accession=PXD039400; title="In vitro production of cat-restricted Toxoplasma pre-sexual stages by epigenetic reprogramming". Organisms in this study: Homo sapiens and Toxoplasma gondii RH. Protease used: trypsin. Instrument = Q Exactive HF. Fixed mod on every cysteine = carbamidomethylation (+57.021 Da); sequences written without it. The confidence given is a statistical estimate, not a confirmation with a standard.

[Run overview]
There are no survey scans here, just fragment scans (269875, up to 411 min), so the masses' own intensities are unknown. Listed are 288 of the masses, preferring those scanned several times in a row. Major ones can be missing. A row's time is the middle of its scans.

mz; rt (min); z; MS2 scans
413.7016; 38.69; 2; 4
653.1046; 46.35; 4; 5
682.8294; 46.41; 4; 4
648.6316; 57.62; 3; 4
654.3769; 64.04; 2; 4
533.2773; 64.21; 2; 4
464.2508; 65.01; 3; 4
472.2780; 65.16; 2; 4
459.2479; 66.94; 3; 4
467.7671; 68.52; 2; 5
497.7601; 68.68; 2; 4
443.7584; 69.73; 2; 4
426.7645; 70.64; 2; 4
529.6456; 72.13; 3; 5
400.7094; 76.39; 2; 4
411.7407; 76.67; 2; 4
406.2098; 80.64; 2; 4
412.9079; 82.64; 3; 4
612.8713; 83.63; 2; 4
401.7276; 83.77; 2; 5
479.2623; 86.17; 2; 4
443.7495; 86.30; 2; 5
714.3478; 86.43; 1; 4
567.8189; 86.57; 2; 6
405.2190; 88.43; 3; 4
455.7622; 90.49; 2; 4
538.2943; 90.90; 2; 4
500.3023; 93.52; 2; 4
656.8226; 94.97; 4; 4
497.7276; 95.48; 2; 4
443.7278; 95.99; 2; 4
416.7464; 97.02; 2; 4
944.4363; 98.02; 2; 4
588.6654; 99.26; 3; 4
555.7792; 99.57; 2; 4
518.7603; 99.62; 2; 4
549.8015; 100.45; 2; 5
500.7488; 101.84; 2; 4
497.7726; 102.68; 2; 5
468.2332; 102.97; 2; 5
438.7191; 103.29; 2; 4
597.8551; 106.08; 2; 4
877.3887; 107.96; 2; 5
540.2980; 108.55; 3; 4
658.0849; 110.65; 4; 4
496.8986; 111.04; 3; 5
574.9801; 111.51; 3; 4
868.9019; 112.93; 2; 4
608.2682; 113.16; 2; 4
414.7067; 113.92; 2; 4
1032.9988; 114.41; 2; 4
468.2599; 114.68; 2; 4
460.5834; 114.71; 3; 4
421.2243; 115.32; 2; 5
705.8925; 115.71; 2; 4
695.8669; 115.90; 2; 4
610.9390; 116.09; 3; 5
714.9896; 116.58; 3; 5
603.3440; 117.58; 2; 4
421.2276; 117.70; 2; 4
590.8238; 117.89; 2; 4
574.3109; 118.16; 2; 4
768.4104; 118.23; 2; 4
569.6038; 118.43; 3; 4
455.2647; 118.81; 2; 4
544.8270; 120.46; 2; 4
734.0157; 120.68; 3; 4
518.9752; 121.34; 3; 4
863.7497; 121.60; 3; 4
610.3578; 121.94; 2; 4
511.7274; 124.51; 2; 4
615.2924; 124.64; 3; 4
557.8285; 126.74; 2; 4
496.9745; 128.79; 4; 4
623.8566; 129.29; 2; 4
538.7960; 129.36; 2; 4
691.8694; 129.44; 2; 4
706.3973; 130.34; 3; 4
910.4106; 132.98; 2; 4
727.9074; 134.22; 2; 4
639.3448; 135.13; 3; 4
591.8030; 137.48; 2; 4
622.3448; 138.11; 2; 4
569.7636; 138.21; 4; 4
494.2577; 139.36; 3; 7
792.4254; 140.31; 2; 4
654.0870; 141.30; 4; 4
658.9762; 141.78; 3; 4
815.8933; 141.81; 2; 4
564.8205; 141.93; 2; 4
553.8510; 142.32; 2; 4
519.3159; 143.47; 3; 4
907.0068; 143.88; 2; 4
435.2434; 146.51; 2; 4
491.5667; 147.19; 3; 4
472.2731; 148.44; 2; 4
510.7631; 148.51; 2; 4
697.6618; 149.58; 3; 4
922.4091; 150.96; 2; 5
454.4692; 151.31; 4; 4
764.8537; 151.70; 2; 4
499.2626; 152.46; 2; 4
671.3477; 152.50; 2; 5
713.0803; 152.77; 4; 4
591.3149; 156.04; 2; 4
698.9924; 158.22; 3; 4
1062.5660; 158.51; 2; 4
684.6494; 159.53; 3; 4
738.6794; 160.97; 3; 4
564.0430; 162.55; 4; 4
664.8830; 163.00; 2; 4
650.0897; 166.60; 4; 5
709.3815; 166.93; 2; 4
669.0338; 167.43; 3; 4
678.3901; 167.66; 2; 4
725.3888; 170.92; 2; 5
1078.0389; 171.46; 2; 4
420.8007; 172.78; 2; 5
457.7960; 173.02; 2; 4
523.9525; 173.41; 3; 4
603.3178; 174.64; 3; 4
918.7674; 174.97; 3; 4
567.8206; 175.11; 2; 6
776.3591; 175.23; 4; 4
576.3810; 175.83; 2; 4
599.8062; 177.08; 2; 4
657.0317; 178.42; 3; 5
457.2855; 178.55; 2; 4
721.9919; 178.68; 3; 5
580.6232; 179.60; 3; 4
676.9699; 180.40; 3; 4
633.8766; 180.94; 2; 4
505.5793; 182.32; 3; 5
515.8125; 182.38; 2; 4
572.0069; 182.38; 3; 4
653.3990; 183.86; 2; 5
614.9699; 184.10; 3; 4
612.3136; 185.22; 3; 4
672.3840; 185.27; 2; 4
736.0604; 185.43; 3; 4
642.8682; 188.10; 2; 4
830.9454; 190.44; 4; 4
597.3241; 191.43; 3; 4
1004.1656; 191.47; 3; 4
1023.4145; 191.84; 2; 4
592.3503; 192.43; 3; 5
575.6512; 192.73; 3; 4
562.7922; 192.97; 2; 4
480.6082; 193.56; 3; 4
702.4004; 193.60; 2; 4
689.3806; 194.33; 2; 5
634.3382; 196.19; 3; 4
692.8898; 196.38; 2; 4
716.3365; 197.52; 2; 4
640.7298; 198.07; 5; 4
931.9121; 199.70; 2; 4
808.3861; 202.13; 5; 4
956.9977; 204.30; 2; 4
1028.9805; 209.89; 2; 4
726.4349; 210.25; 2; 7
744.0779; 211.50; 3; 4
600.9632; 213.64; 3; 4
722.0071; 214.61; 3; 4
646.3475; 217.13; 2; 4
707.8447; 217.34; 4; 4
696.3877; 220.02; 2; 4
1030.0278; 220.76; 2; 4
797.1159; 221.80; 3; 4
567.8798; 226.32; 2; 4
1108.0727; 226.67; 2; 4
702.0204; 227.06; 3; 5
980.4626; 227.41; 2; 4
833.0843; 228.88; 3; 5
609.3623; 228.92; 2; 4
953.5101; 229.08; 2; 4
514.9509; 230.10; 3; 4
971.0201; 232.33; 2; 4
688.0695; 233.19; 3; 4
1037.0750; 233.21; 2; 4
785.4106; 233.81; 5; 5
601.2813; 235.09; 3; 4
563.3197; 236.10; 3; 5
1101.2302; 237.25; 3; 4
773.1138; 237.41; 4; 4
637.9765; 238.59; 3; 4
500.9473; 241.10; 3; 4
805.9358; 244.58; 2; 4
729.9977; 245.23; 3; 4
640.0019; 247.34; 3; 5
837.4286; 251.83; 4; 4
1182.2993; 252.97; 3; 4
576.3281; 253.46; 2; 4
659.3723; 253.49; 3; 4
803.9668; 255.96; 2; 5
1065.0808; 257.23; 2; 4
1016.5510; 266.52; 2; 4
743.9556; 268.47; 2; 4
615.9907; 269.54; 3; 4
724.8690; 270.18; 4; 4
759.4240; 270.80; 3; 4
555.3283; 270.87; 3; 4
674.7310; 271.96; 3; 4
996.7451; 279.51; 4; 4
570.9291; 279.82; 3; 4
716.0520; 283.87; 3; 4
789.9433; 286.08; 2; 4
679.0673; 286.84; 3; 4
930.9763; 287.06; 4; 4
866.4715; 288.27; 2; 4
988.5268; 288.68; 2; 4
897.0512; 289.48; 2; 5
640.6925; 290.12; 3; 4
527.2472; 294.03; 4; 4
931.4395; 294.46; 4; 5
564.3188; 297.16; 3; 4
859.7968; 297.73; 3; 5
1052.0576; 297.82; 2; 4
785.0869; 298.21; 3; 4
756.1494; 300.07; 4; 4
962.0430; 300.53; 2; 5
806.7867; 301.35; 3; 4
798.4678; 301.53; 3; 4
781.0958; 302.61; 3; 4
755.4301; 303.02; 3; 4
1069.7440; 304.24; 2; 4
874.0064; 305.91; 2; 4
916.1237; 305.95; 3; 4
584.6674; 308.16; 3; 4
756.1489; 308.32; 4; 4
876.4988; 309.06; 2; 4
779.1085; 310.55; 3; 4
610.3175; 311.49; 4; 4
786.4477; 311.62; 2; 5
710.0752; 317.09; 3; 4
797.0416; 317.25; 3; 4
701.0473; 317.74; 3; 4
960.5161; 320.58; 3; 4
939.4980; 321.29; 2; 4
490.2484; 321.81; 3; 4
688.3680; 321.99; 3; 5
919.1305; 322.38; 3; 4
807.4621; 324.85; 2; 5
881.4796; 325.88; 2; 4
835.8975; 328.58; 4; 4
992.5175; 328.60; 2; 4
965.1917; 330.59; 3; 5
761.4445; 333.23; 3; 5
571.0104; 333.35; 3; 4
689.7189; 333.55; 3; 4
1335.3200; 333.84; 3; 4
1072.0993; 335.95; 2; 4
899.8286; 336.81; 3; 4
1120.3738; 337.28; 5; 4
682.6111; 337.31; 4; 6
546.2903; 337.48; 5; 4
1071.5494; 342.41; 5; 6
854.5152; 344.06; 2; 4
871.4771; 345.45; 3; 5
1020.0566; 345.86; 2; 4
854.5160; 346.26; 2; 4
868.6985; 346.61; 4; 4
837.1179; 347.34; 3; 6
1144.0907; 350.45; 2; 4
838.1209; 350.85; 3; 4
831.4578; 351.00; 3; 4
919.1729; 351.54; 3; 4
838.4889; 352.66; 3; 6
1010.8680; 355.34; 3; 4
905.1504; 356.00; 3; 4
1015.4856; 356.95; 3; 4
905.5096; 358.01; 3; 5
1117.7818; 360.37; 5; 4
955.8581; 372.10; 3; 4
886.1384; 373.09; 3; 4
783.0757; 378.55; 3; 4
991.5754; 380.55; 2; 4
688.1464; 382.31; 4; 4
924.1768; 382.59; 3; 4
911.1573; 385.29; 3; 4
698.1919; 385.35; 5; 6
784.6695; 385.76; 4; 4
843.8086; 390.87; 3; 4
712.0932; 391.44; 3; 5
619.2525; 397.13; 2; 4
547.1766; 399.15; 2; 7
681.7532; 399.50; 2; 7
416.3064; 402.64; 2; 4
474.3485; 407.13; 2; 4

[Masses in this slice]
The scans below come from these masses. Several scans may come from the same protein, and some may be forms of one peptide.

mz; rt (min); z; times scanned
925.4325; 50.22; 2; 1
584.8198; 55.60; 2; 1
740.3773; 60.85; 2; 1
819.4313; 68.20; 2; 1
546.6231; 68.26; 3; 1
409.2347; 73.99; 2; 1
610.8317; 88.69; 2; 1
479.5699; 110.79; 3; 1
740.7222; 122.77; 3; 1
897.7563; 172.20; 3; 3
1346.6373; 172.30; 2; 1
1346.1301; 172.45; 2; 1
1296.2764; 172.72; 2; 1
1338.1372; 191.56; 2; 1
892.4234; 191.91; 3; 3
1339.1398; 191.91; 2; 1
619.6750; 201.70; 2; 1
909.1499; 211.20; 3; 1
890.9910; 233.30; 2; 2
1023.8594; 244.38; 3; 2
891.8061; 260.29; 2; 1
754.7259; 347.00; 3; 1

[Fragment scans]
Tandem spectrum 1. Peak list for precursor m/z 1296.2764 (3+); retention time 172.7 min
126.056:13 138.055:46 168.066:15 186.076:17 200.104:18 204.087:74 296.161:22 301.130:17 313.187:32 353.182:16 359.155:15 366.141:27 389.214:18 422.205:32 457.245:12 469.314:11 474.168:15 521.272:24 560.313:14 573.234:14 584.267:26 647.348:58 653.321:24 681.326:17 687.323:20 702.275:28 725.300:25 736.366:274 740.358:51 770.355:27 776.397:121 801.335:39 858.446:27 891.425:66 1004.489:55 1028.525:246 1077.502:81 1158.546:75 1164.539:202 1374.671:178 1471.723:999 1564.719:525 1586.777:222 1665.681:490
Proposed sequence: QAIGSVDSPCSEVEVCLPKDENPPLCLDESGQISR with an M+1 precursor
Confidence in the match: fairly high, 90%
What each peak is: 560.313 y5; 647.348 y6 +S; 776.397 y7 +E; 891.425 y8 +D; 1004.489 y9 +L; 1164.539 y10 +C; 1374.671 y12 +PL; 1471.723 y13 +P; 736.366 y13++; 1564.719 y27++; 200.104 b2 +QA; 313.187 b3 +I; 457.245 b5 +GS; 296.161 b3-NH3; 353.182 b4-NH3; 653.321 b7-H2O; 740.358 b8-H2O; 1077.502 b20-H2O++; 359.155 int(GSVD); 474.168 int(PCSE); 573.234 int(PCSEV); 584.267 int(PKDEN); 681.326 int(PKDENP); 702.275 int(PCSEVE)

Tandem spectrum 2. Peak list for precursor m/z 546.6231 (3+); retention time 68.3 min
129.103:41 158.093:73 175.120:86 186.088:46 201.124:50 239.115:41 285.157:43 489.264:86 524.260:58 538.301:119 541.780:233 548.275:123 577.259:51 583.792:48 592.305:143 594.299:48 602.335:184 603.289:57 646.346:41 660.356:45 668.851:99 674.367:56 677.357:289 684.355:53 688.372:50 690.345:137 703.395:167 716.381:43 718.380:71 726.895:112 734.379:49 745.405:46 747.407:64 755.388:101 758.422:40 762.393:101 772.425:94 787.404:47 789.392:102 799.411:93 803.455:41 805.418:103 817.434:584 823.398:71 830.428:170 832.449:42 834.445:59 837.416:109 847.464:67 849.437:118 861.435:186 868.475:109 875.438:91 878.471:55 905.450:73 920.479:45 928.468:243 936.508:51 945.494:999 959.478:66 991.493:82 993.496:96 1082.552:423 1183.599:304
Proposed sequence: NAVGITHQNTLQWR
Confidence in the match: high, 99%
What each peak is: 175.120 y1 +R; 489.264 y3 +QW; 703.395 y5 +TL; 817.434 y6 +N; 945.494 y7 +Q; 1082.552 y8 +H; 541.780 y8++; 1183.599 y9 +T; 592.305 y9++; 677.357 y11++ +GI; 726.895 y12++ +V; 186.088 b2 +NA; 285.157 b3 +V; 928.468 y7-NH3; 583.792 y9-NH3++; 718.380 y12-NH3++; 538.301 b6-H2O; 158.093 a2; 239.115 int(TH)

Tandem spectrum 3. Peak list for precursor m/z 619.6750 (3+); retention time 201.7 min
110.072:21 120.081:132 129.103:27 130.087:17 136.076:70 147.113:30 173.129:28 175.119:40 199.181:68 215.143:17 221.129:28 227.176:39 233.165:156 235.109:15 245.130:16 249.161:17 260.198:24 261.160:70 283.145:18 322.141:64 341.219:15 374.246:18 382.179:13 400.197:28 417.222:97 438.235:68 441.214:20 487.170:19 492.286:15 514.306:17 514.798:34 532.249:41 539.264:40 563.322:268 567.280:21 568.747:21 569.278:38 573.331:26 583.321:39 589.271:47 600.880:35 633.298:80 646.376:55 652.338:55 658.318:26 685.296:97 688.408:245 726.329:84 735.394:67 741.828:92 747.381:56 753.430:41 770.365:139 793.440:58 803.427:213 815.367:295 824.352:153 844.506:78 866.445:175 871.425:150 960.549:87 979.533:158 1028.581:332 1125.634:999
Proposed sequence: no confident match

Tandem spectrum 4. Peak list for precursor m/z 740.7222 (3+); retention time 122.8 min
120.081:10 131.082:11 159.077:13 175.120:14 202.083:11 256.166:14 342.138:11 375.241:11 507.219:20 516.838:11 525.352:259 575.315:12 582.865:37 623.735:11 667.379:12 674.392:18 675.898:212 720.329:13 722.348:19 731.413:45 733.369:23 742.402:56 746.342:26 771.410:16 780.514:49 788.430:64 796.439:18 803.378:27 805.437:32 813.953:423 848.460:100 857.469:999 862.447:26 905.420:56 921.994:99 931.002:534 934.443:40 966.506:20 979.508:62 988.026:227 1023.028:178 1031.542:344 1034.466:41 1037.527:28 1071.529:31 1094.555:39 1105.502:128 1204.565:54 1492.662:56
Proposed sequence: SASNFSFEGEDIRGPIKPLR
Confidence in the match: high, 99%
What each peak is: 175.120 y1 +R; 780.514 y7; 525.352 y9++ +IR; 582.865 y10++ +D; 675.898 y12++ +GE; 813.953 y14++ +FE; 857.469 y15++ +S; 931.002 y16++ +F; 988.026 y17++ +N; 1031.542 y18++ +S; 159.077 b2 +SA; 507.219 b5 +SNF; 516.838 y9-NH3++; 667.379 y12-NH3++; 731.413 y13-H2O++; 805.437 y14-NH3++; 848.460 y15-H2O++; 921.994 y16-H2O++; 979.508 y17-NH3++; 1023.028 y18-NH3++; 342.138 b4-H2O; 131.082 a2; 202.083 int(SN); 120.081 imm(F)

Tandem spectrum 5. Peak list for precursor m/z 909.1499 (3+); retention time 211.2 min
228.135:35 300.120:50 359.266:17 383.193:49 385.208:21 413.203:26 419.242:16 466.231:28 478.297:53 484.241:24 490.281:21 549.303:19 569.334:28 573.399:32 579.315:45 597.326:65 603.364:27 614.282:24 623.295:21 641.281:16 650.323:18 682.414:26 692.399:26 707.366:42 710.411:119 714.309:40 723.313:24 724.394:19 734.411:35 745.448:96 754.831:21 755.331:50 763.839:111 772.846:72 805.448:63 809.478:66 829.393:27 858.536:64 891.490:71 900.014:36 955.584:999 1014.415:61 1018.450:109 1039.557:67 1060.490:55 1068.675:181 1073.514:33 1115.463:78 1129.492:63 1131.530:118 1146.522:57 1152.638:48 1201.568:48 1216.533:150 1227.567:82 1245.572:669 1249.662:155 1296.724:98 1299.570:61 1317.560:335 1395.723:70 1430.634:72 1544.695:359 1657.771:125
Proposed sequence: VQTTTEERDANPSDILPLGDTILVK
Confidence in the match: high, 99%
What each peak is: 359.266 y3 +LVK; 573.399 y5 +TI; 745.448 y7 +GD; 858.536 y8 +L; 955.584 y9 +P; 478.297 y9++; 1068.675 y10 +L; 1249.662 y23++; 228.135 b2 +VQ; 1060.490 b9; 1131.530 b10 +A; 1245.572 b11 +N; 623.295 b11++; 1544.695 b14 +PSD; 772.846 b14++; 1657.771 b15 +I; 829.393 b15++; 413.203 b4-NH3; 1227.567 b11-H2O; 614.282 b11-H2O++; 763.839 b14-H2O++; 300.120 int(PSD); 383.193 int(PLGD); 484.241 int(PLGDT); 597.326 int(PLGDTI)

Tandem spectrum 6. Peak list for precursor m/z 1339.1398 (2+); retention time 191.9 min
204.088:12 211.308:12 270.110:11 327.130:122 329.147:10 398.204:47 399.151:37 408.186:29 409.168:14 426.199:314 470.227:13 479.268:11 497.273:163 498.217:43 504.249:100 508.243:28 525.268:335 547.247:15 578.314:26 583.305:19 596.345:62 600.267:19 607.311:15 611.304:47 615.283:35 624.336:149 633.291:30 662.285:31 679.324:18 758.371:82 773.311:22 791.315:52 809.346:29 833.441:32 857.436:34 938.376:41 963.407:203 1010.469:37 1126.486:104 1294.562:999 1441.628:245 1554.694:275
Proposed sequence: VPNDVVPGDEVLFPAYSQDEPEMK with an M+2 precursor
Confidence in the match: fairly high, 90%
What each peak is: 504.249 y4; 633.291 y5 +E; 963.407 y8 +SQD; 1126.486 y9 +Y; 1294.562 y11 +PA; 1441.628 y12 +F; 1554.694 y13 +L; 426.199 b4; 525.268 b5 +V; 624.336 b6 +V; 615.283 y5-H2O; 408.186 b4-H2O; 409.168 b4-NH3; 508.243 b5-NH3; 607.311 b6-NH3; 398.204 a4; 497.273 a5; 596.345 a6; 270.110 int(PGD); 327.130 int(PND); 329.147 int(NDV); 399.151 int(PGDE); 498.217 int(PGDEV); 547.247 int(PAYSQ); 611.304 int(PGDEVL)

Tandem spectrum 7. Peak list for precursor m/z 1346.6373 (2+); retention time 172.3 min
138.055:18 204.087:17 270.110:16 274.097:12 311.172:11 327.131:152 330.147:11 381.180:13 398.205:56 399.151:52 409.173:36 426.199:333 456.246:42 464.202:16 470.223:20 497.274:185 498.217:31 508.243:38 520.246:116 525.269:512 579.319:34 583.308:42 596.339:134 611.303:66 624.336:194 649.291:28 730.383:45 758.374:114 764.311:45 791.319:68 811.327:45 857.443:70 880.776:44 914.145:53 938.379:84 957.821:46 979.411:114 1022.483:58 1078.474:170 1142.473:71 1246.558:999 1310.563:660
Proposed sequence: VPNDVVPGDEVLFPAYSQDEPEM[+15.9949]K with an M+1 precursor
Confidence in the match: fairly high, 90%
What each peak is: 520.246 y4; 649.291 y5 +E; 764.311 y6 +D; 979.411 y8 +SQ; 1142.473 y9 +Y; 1310.563 y11 +PA; 311.172 b3 +VPN; 426.199 b4 +D; 525.269 b5 +V; 624.336 b6 +V; 1022.483 b10; 456.246 y4-CH4SO; 1078.474 y9-CH4SO; 1246.558 y11-CH4SO; 409.173 b4-NH3; 508.243 b5-NH3; 398.205 a4; 497.274 a5; 596.339 a6; 270.110 int(PGD); 327.131 int(PND); 399.151 int(PGDE); 611.303 int(PGDEVL)

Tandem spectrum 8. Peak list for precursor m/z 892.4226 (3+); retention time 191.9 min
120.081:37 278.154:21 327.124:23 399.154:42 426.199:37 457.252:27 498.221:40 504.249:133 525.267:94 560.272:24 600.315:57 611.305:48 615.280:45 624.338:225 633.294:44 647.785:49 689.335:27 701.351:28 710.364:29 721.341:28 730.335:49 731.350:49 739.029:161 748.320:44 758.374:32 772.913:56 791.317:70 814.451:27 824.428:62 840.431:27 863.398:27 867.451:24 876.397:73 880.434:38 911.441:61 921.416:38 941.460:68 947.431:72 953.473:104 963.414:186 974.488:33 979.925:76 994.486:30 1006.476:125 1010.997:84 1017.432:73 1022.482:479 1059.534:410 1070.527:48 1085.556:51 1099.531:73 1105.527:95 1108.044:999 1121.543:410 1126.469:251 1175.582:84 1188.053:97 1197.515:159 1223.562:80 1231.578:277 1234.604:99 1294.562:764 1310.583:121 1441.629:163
Proposed sequence: VPNDVVPGDEVLFPAYSQDEPEMK
Confidence in the match: high, 99%
What each peak is: 278.154 y2 +MK; 504.249 y4 +PE; 633.294 y5 +E; 748.320 y6 +D; 963.414 y8 +SQ; 1126.469 y9 +Y; 1197.515 y10 +A; 1294.562 y11 +P; 647.785 y11++; 1441.629 y12 +F; 426.199 b4; 525.267 b5 +V; 624.338 b6 +V; 1022.482 b10; 1121.543 b11 +V; 615.280 y5-H2O; 994.486 a10; 399.154 int(PGDE); 498.221 int(PGDEV); 611.305 int(PGDEVL); 120.081 imm(F)

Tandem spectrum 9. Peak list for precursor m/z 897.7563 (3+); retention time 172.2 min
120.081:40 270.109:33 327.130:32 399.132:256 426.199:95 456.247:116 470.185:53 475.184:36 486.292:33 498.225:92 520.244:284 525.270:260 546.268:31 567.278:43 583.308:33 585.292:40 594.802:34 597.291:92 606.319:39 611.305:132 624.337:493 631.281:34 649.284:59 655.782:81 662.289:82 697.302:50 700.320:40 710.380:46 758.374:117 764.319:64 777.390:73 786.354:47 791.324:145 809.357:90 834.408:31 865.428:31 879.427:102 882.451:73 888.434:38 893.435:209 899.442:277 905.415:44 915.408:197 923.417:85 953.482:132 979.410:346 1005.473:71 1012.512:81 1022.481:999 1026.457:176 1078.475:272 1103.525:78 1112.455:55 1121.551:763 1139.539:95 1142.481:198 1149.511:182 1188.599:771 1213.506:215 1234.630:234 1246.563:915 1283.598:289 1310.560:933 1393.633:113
Against scan 8, this peptide measures about 16.00 Da heavier. The peaks in common include scan 8's b4, b5, b6, b10 and b11. Moved by the same mass: that scan's y4 to 520.244, y5 to 649.284, y6 to 764.319, y8 to 979.410, y9 to 1142.481.
Proposed sequence: VPNDVVPGDEVLFPAYSQDEPEM[+15.9949]K
Confidence in the match: high, 99%
What each peak is: 520.244 y4; 649.284 y5 +E; 764.319 y6 +D; 979.410 y8 +SQ; 1142.481 y9 +Y; 1213.506 y10 +A; 1310.560 y11 +P; 655.782 y11++; 426.199 b4; 525.270 b5 +V; 624.337 b6 +V; 893.435 b9 +PGD; 1022.481 b10 +E; 1121.551 b11 +V; 1234.630 b12 +L; 456.247 y4-CH4SO; 585.292 y5-CH4SO; 631.281 y5-H2O; 700.320 y6-CH4SO; 915.408 y8-CH4SO; 1078.475 y9-CH4SO; 1149.511 y10-CH4SO; 1246.563 y11-CH4SO; 1393.633 y12-CH4SO; 606.319 b6-H2O; 1103.525 b11-H2O; 270.109 int(PGD); 327.130 int(PND); 611.305 int(PGDEVL); 120.081 imm(F)

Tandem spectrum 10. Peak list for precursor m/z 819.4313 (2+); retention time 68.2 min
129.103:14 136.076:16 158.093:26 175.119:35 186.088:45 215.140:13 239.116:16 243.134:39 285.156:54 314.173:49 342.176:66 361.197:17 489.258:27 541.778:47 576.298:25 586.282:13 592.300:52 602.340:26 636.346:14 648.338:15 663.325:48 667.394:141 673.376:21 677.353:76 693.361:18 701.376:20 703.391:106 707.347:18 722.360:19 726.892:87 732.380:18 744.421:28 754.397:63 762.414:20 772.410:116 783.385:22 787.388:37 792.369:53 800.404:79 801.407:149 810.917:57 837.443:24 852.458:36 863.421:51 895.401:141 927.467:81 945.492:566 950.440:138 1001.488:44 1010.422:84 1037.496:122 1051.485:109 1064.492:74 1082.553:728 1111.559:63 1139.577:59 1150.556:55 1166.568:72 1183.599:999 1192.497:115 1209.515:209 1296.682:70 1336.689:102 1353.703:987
Same neutral mass as scan 2, at another charge and at about the same time. Recurring here: scan 2's y5, y7, y8, y8++, y9, y9++, y11++ and y12++.
Proposed sequence: NAVGITHQNTLQWR
Confidence in the match: high, 99%
What each peak is: 175.119 y1 +R; 361.197 y2 +W; 489.258 y3 +Q; 602.340 y4 +L; 703.391 y5 +T; 945.492 y7 +QN; 1082.553 y8 +H; 541.778 y8++; 1183.599 y9 +T; 592.300 y9++; 1296.682 y10 +I; 1353.703 y11 +G; 677.353 y11++; 726.892 y12++ +V; 762.414 y13++ +A; 186.088 b2 +NA; 285.156 b3 +V; 342.176 b4 +G; 693.361 b7 +ITH; 732.380 b13++; 800.404 y6-NH3; 927.467 y7-H2O; 1166.568 y9-NH3; 1336.689 y11-NH3; 158.093 a2; 810.917 prec-NH3++; 215.140 int(IT); 239.116 int(TH)
Probable co-eluting peptide: RQPYGVAPNAGYQTSAESWGTGR, 3+, precursor 818.39. Ions: 663.325 y6; 701.376 b6; 772.410 b7; 792.369 y7; 950.440 y9; 1051.485 y10; 1111.559 b11

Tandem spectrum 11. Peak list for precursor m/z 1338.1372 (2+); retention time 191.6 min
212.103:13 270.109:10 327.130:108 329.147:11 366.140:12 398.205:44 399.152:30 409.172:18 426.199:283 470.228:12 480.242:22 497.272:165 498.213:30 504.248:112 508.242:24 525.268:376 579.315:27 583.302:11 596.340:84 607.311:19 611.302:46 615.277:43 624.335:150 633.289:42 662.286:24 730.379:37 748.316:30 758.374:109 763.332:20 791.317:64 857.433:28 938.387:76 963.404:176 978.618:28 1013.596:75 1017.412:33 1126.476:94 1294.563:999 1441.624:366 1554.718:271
The same neutral mass as scan 8, in a different charge state and at about the same time. Recurring here: scan 8's b6, y4, y5, y6, y8, y9, y11 and y12.
Proposed sequence: VPNDVVPGDEVLFPAYSQDEPEMK
Confidence in the match: fairly high, 90%
What each peak is: 504.248 y4; 633.289 y5 +E; 748.316 y6 +D; 963.404 y8 +SQ; 1126.476 y9 +Y; 1294.563 y11 +PA; 1441.624 y12 +F; 1554.718 y13 +L; 426.199 b4; 525.268 b5 +V; 624.335 b6 +V; 615.277 y5-H2O; 409.172 b4-NH3; 508.242 b5-NH3; 607.311 b6-NH3; 398.205 a4; 497.272 a5; 596.340 a6; 212.103 int(PN); 270.109 int(PGD); 327.130 int(PND); 329.147 int(NDV); 399.152 int(PGDE); 611.302 int(PGDEVL)

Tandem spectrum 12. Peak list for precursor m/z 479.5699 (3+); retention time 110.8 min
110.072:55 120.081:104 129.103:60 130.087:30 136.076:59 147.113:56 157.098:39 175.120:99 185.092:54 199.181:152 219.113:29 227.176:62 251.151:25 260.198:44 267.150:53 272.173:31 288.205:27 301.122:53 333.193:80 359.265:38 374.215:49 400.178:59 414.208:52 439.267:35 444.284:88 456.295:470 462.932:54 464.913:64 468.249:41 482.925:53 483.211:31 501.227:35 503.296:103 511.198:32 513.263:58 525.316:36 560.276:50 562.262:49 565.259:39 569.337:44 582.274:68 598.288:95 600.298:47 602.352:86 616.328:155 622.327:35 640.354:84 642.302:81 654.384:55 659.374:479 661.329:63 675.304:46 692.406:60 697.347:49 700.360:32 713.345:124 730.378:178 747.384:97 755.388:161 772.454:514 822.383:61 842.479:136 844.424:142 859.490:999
Proposed sequence: unidentified

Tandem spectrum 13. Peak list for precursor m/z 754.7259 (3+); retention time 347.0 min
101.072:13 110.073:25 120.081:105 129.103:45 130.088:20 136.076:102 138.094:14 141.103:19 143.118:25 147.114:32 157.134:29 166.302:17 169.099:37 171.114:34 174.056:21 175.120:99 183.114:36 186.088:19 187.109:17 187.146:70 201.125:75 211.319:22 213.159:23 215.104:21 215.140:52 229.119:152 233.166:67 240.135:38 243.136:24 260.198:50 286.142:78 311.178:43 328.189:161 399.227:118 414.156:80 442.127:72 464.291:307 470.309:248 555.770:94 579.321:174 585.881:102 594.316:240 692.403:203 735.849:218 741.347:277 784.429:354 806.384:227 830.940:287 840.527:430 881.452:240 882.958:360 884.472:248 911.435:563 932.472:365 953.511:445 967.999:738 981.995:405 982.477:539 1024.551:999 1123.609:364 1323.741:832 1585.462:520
Proposed sequence: LDVAVGSCHSLVANFLDGFLK
Confidence in the match: high, 99%
What each peak is: 147.114 y1 +K; 260.198 y2 +L; 464.291 y4 +GF; 579.321 y5 +D; 692.403 y6 +L; 953.511 y8 +NF; 1024.551 y9 +A; 1123.609 y10 +V; 1323.741 y12 +SL; 882.958 y16++; 932.472 y17++ +V; 967.999 y18++ +A; 229.119 b2 +LD; 328.189 b3 +V; 399.227 b4 +A; 129.103 y1-H2O; 130.088 y1-NH3; 201.125 a2; 143.118 int(VA-CO); 171.114 int(VA); 186.088 int(AN); 187.109 int(DV-CO); 213.159 int(LV); 215.104 int(DV); 286.142 int(DVA); 110.073 imm(H); 120.081 imm(F)

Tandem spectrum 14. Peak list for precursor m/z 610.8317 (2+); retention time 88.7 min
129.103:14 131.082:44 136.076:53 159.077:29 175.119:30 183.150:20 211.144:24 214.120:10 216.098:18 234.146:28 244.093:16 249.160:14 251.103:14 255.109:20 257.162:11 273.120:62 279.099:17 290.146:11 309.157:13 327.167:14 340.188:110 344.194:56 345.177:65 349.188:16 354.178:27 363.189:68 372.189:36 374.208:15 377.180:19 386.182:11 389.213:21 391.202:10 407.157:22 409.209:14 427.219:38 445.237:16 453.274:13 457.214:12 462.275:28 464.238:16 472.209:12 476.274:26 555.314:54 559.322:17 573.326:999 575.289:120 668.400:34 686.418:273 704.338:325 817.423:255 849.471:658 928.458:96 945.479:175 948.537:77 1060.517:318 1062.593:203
Proposed sequence: SAGGVYLPIESK
Confidence in the match: high, 99%
What each peak is: 234.146 y2 +SK; 363.189 y3 +E; 476.274 y4 +I; 573.326 y5 +P; 686.418 y6 +L; 849.471 y7 +Y; 948.537 y8 +V; 1062.593 y10 +GG; 159.077 b2 +SA; 216.098 b3 +G; 273.120 b4 +G; 372.189 b5 +V; 129.103 y1-H2O; 345.177 y3-H2O; 555.314 y5-H2O; 668.400 y6-H2O; 255.109 b4-H2O; 354.178 b5-H2O; 131.082 a2; 344.194 a5; 183.150 int(LP-CO); 211.144 int(LP); 214.120 int(GGV); 340.188 int(PIE); 374.208 int(YLP); 377.180 int(GGVY); 427.219 int(PIES); 453.274 int(LPIE); 136.076 imm(Y)

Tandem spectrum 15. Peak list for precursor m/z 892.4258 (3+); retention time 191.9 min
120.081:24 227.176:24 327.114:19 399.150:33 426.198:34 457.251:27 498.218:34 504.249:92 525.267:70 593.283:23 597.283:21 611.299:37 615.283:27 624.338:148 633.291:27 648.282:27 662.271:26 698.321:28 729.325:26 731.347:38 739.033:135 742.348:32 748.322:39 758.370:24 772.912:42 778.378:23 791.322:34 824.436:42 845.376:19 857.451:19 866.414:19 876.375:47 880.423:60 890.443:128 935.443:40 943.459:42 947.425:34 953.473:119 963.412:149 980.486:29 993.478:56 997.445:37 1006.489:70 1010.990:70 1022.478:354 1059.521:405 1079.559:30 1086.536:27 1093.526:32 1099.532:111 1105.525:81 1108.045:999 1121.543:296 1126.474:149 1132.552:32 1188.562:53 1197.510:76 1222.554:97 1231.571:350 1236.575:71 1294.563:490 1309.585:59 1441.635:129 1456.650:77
The same neutral mass as scan 11, in a different charge state and at about the same time. Shared peaks include scan 11's b6, y4, y5, y6, y8, y9, y11 and y12.
Proposed sequence: VPNDVVPGDEVLFPAYSQDEPEMK
Confidence in the match: high, 99%
What each peak is: 504.249 y4; 633.291 y5 +E; 748.322 y6 +D; 876.375 y7 +Q; 963.412 y8 +S; 1126.474 y9 +Y; 1197.510 y10 +A; 1294.563 y11 +P; 1441.635 y12 +F; 426.198 b4; 525.267 b5 +V; 624.338 b6 +V; 1022.478 b10; 1121.543 b11 +V; 615.283 y5-H2O; 1231.571 y22-NH3++; 399.150 int(PGDE); 498.218 int(PGDEV); 611.299 int(PGDEVL); 120.081 imm(F)

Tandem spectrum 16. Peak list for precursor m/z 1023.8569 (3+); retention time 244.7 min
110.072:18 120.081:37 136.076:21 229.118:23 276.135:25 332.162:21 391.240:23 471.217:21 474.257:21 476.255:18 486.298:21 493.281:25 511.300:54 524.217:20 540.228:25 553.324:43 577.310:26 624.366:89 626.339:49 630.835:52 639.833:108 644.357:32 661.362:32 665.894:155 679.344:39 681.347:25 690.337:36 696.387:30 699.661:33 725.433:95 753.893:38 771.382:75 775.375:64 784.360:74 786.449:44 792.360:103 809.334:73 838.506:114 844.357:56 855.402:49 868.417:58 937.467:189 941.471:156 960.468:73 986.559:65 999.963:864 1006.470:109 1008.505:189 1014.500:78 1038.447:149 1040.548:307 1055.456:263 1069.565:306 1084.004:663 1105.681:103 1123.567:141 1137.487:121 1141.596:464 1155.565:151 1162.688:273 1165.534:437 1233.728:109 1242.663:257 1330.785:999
Proposed sequence: FQTGSNSAFDVVEVEEPAGPAVLTIGLGHK
Confidence in the match: fairly high, 90%
What each peak is: 511.300 y5; 725.433 y7 +TI; 838.506 y8 +L; 1105.681 y11 +PAV; 1162.688 y12 +G; 1233.728 y13 +A; 1330.785 y14 +P; 665.894 y14++; 276.135 b2 +FQ; 1055.456 b10; 1137.487 b11-NH3; 493.281 int(PAGPAV); 110.072 imm(H); 120.081 imm(F)

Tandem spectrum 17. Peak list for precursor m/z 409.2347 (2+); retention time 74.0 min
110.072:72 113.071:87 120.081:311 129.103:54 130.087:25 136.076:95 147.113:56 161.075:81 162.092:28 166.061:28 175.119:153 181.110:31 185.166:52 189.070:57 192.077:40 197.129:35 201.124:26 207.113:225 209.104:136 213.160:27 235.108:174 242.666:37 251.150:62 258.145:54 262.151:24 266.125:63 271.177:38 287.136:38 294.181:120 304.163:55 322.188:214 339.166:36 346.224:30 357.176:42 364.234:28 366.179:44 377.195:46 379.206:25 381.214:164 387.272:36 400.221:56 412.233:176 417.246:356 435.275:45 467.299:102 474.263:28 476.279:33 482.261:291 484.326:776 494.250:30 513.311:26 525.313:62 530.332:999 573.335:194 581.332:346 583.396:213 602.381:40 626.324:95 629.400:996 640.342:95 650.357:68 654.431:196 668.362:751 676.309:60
Proposed sequence: GMVLLER
Confidence in the match: high, 99%
What each peak is: 175.119 y1 +R; 304.163 y2 +E; 417.246 y3 +L; 530.332 y4 +L; 629.400 y5 +V; 189.070 b2 +GM; 287.136 y2-NH3; 161.075 a2
Probable co-eluting peptide: AHLLFDIHQK, 3+, precursor 407.90. Ions: 147.113 y1; 209.104 b2; 322.188 b3; 412.233 y3; 435.275 b4; 525.313 y4; 640.342 y5

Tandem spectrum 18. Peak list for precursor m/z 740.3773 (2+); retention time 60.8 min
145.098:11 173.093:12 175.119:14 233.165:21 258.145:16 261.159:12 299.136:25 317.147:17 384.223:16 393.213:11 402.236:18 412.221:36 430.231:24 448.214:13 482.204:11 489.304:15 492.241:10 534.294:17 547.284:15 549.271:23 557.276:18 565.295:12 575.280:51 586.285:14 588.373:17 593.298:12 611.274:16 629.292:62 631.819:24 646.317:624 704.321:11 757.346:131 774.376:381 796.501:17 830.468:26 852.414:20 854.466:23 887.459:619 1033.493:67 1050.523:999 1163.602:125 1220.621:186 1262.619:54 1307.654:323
Proposed sequence: TASGLYLQPTGSER
Confidence in the match: high, 99%
What each peak is: 175.119 y1 +R; 448.214 y4 +GSE; 549.271 y5 +T; 646.317 y6 +P; 774.376 y7 +Q; 887.459 y8 +L; 1050.523 y9 +Y; 1163.602 y10 +L; 1220.621 y11 +G; 1307.654 y12 +S; 173.093 b2 +TA; 317.147 b4 +SG; 430.231 b5 +L; 593.298 b6 +Y; 629.292 y6-NH3; 757.346 y7-NH3; 1033.493 y9-NH3; 299.136 b4-H2O; 412.221 b5-H2O; 575.280 b6-H2O; 145.098 a2; 402.236 a5; 258.145 int(SGL)

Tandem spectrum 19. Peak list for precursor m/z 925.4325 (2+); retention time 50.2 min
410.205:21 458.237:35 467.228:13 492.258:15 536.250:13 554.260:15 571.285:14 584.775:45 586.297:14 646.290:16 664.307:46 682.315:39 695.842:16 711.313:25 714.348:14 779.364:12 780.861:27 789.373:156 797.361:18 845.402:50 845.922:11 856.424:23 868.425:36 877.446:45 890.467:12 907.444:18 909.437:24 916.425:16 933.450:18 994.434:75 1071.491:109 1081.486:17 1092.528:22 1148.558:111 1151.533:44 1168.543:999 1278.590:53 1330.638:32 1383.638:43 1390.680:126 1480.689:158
Proposed sequence: TGGGPPSQPPEMQQPADR
Confidence in the match: high, 99%
What each peak is: 458.237 y4; 586.297 y5 +Q; 714.348 y6 +Q; 845.402 y7 +M; 1071.491 y9 +PE; 536.250 y9++; 1168.543 y10 +P; 584.775 y10++; 1383.638 y12 +SQ; 1480.689 y13 +P; 789.373 y14++ +P; 467.228 b6; 554.260 b7 +S; 682.315 b8 +Q; 779.364 b9 +P; 1278.590 y11-H2O; 780.861 y14-NH3++; 664.307 b8-H2O; 916.425 prec-H2O++; 410.205 int(PPSQ); 711.313 int(PPEMQQ)

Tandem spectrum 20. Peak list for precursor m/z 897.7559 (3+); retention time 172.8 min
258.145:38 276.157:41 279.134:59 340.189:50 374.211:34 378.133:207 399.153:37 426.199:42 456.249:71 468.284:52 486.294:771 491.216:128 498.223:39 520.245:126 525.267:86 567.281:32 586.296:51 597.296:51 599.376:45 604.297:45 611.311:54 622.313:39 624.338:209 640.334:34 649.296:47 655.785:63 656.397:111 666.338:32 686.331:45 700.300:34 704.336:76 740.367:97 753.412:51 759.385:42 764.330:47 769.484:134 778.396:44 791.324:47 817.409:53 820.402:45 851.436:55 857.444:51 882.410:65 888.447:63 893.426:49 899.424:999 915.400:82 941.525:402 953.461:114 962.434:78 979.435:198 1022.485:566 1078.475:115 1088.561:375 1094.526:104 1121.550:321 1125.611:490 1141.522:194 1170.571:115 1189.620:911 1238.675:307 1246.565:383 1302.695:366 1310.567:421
The same precursor as scan 9. Shared peaks include that scan's b6, b9, b10, b11, y4, y5, y11 and y11++.
Proposed sequence: VPNDVVPGDEVLFPAYSQDEPEM[+15.9949]K
Confidence in the match: fairly high, 90%
What each peak is: 520.245 y4; 649.296 y5 +E; 1310.567 y11; 655.785 y11++; 426.199 b4; 525.267 b5 +V; 624.338 b6 +V; 893.426 b9 +PGD; 1022.485 b10 +E; 1121.550 b11 +V; 456.249 y4-CH4SO; 1078.475 y9-CH4SO; 1246.565 y11-CH4SO
Probable co-eluting peptide: TEM[+15.9949]LLTM[+15.9949]GDLGLPIEK, 2+, precursor 896.96. Ions: 276.157 y2; 378.133 b3; 486.294 y4; 491.216 b4; 599.376 y5; 656.397 y6; 769.484 y7; 1189.620 y11; 1302.695 y12

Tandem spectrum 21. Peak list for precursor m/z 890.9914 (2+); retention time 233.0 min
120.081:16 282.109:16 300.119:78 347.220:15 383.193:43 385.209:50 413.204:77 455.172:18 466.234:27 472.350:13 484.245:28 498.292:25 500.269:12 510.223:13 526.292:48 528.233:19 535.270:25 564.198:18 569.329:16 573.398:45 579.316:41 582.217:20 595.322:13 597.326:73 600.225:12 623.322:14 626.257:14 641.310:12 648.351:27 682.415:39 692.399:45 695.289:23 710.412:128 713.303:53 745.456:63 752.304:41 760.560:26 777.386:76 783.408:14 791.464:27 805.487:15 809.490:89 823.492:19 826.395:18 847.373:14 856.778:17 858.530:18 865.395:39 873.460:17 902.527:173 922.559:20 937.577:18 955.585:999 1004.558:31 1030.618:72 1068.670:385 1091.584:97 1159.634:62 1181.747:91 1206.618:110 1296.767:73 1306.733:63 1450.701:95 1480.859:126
Compared with scan 5, the neutral mass is about 944.46 Da lighter. Shared peaks include that scan's y5, y7, y8, y9 and y10. Moved by the same mass: scan 5's b14 to 600.225 (b6 here), b15 to 713.303 (b7 here).
Proposed sequence: DANPSDILPLGDTILVK
Confidence in the match: high, 99%
What each peak is: 472.350 y4; 573.398 y5 +T; 745.456 y7 +GD; 858.530 y8 +L; 955.585 y9 +P; 1068.670 y10 +L; 1181.747 y11 +I; 1296.767 y12 +D; 692.399 y13++ +S; 1480.859 y14 +P; 600.225 b6; 713.303 b7 +I; 826.395 b8 +L; 937.577 y9-H2O; 582.217 b6-H2O; 695.289 b7-H2O; 282.109 int(PSD-H2O); 300.119 int(PSD); 383.193 int(PLGD); 413.204 int(PSDI); 484.245 int(PLGDT); 526.292 int(PSDIL); 597.326 int(PLGDTI)

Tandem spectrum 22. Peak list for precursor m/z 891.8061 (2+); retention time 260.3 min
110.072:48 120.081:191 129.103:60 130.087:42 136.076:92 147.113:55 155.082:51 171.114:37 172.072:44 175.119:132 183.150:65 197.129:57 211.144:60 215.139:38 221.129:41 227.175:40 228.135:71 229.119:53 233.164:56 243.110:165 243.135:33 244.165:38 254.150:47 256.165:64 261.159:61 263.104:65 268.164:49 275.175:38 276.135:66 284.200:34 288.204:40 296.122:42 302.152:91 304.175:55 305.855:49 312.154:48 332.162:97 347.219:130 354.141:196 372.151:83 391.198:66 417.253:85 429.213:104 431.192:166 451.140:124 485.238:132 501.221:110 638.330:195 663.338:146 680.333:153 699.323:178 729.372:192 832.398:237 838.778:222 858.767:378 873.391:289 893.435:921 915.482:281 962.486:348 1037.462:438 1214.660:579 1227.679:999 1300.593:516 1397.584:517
Proposed sequence: none found

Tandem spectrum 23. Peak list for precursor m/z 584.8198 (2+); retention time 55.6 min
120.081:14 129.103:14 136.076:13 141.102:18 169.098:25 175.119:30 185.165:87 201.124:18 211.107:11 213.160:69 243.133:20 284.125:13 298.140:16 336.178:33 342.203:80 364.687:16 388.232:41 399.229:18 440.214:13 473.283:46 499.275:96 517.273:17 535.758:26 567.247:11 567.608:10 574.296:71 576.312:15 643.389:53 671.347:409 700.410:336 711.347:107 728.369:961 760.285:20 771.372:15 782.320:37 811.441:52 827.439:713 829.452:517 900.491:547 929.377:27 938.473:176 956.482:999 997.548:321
Proposed sequence: VIEVGPGEVNR
Confidence in the match: high, 99%
What each peak is: 175.119 y1 +R; 388.232 y3 +VN; 517.273 y4 +E; 574.296 y5 +G; 671.347 y6 +P; 336.178 y6++; 728.369 y7 +G; 364.687 y7++; 827.439 y8 +V; 956.482 y9 +E; 213.160 b2 +VI; 342.203 b3 +E; 711.347 y7-NH3; 938.473 y9-H2O; 185.165 a2; 576.312 prec-NH3++; 243.133 int(IE); 284.125 int(PGE)

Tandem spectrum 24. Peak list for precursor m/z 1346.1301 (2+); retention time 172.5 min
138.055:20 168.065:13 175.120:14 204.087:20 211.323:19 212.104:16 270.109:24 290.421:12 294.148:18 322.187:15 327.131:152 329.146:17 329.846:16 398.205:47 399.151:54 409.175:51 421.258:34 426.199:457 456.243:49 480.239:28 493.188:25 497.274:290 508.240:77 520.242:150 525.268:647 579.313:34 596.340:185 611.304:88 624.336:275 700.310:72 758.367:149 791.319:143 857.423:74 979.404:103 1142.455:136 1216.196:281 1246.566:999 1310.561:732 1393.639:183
Same neutral mass as scan 20, at another charge and at about the same time. Recurring here: scan 20's b4, b5, b6, y4 and y11.
Proposed sequence: VPNDVVPGDEVLFPAYSQDEPEM[+15.9949]K
Confidence in the match: fairly high, 90%
What each peak is: 294.148 y2 +M[+15.9949]K; 520.242 y4 +PE; 979.404 y8; 1142.455 y9 +Y; 1310.561 y11 +PA; 426.199 b4; 525.268 b5 +V; 624.336 b6 +V; 456.243 y4-CH4SO; 700.310 y6-CH4SO; 1246.566 y11-CH4SO; 409.175 b4-NH3; 508.240 b5-NH3; 398.205 a4; 497.274 a5; 596.340 a6; 212.104 int(PN); 270.109 int(PGD); 327.131 int(PND); 329.146 int(NDV); 399.151 int(PGDE); 611.304 int(PGDEVL)

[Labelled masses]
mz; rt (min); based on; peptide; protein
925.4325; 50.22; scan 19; TGGGPPSQPPEMQQPADR; MIC1
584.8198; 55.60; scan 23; VIEVGPGEVNR; 10 kDa chaperonin, putative (A0A0F7V4K0)
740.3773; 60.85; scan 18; TASGLYLQPTGSER; 10 kDa chaperonin, putative (A0A0F7V4K0)
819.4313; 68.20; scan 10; NAVGITHQNTLQWR; MIC1
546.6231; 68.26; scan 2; NAVGITHQNTLQWR; MIC1
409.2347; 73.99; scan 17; GMVLLER; 10 kDa chaperonin, putative (A0A0F7V4K0)
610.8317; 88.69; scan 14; SAGGVYLPIESK; 10 kDa chaperonin, putative (A0A0F7V4K0)
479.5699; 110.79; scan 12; unassigned; -
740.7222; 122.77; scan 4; SASNFSFEGEDIRGPIKPLR; 10 kDa chaperonin, putative (A0A0F7V4K0)
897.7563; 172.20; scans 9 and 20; VPNDVVPGDEVLFPAYSQDEPEM[+15.9949]K; 10 kDa chaperonin, putative (A0A0F7V4K0)
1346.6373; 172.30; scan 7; VPNDVVPGDEVLFPAYSQDEPEM[+15.9949]K with an M+1 precursor; 10 kDa chaperonin, putative (A0A0F7V4K0)
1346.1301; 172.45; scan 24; VPNDVVPGDEVLFPAYSQDEPEM[+15.9949]K; 10 kDa chaperonin, putative (A0A0F7V4K0)
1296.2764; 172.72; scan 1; QAIGSVDSPCSEVEVCLPKDENPPLCLDESGQISR with an M+1 precursor; MIC1
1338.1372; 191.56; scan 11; VPNDVVPGDEVLFPAYSQDEPEMK; 10 kDa chaperonin, putative (A0A0F7V4K0)
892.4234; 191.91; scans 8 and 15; VPNDVVPGDEVLFPAYSQDEPEMK; 10 kDa chaperonin, putative (A0A0F7V4K0)
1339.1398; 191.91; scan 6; VPNDVVPGDEVLFPAYSQDEPEMK with an M+2 precursor; 10 kDa chaperonin, putative (A0A0F7V4K0)
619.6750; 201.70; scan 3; unassigned; -
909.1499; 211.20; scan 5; VQTTTEERDANPSDILPLGDTILVK; 10 kDa chaperonin, putative (A0A0F7V4K0)
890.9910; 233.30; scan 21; DANPSDILPLGDTILVK; 10 kDa chaperonin, putative (A0A0F7V4K0)
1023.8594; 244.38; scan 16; FQTGSNSAFDVVEVEEPAGPAVLTIGLGHK; MIC1
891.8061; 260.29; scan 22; unassigned; -
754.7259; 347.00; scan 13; LDVAVGSCHSLVANFLDGFLK; MIC1

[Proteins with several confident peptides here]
- Scans 1, 2, 10, 13, 16 and 19: 5 peptides of Micronemal protein 1 (MIC1, O00834, Toxoplasma gondii). These scans cover residues 71-84, 227-279 and 347-397 of its 456 residues.
- Scans 4, 5, 6, 7, 8, 9, 11, 14, 15, 17, 18, 20, 21, 23 and 24: 8 peptides of 10 kDa chaperonin, putative (BN1205_021320, A0A0F7V4K0, Toxoplasma gondii). These scans cover residues 155-181, 188-199, 207-217, 262-286, 294-307 and 333-356 of its 374 residues.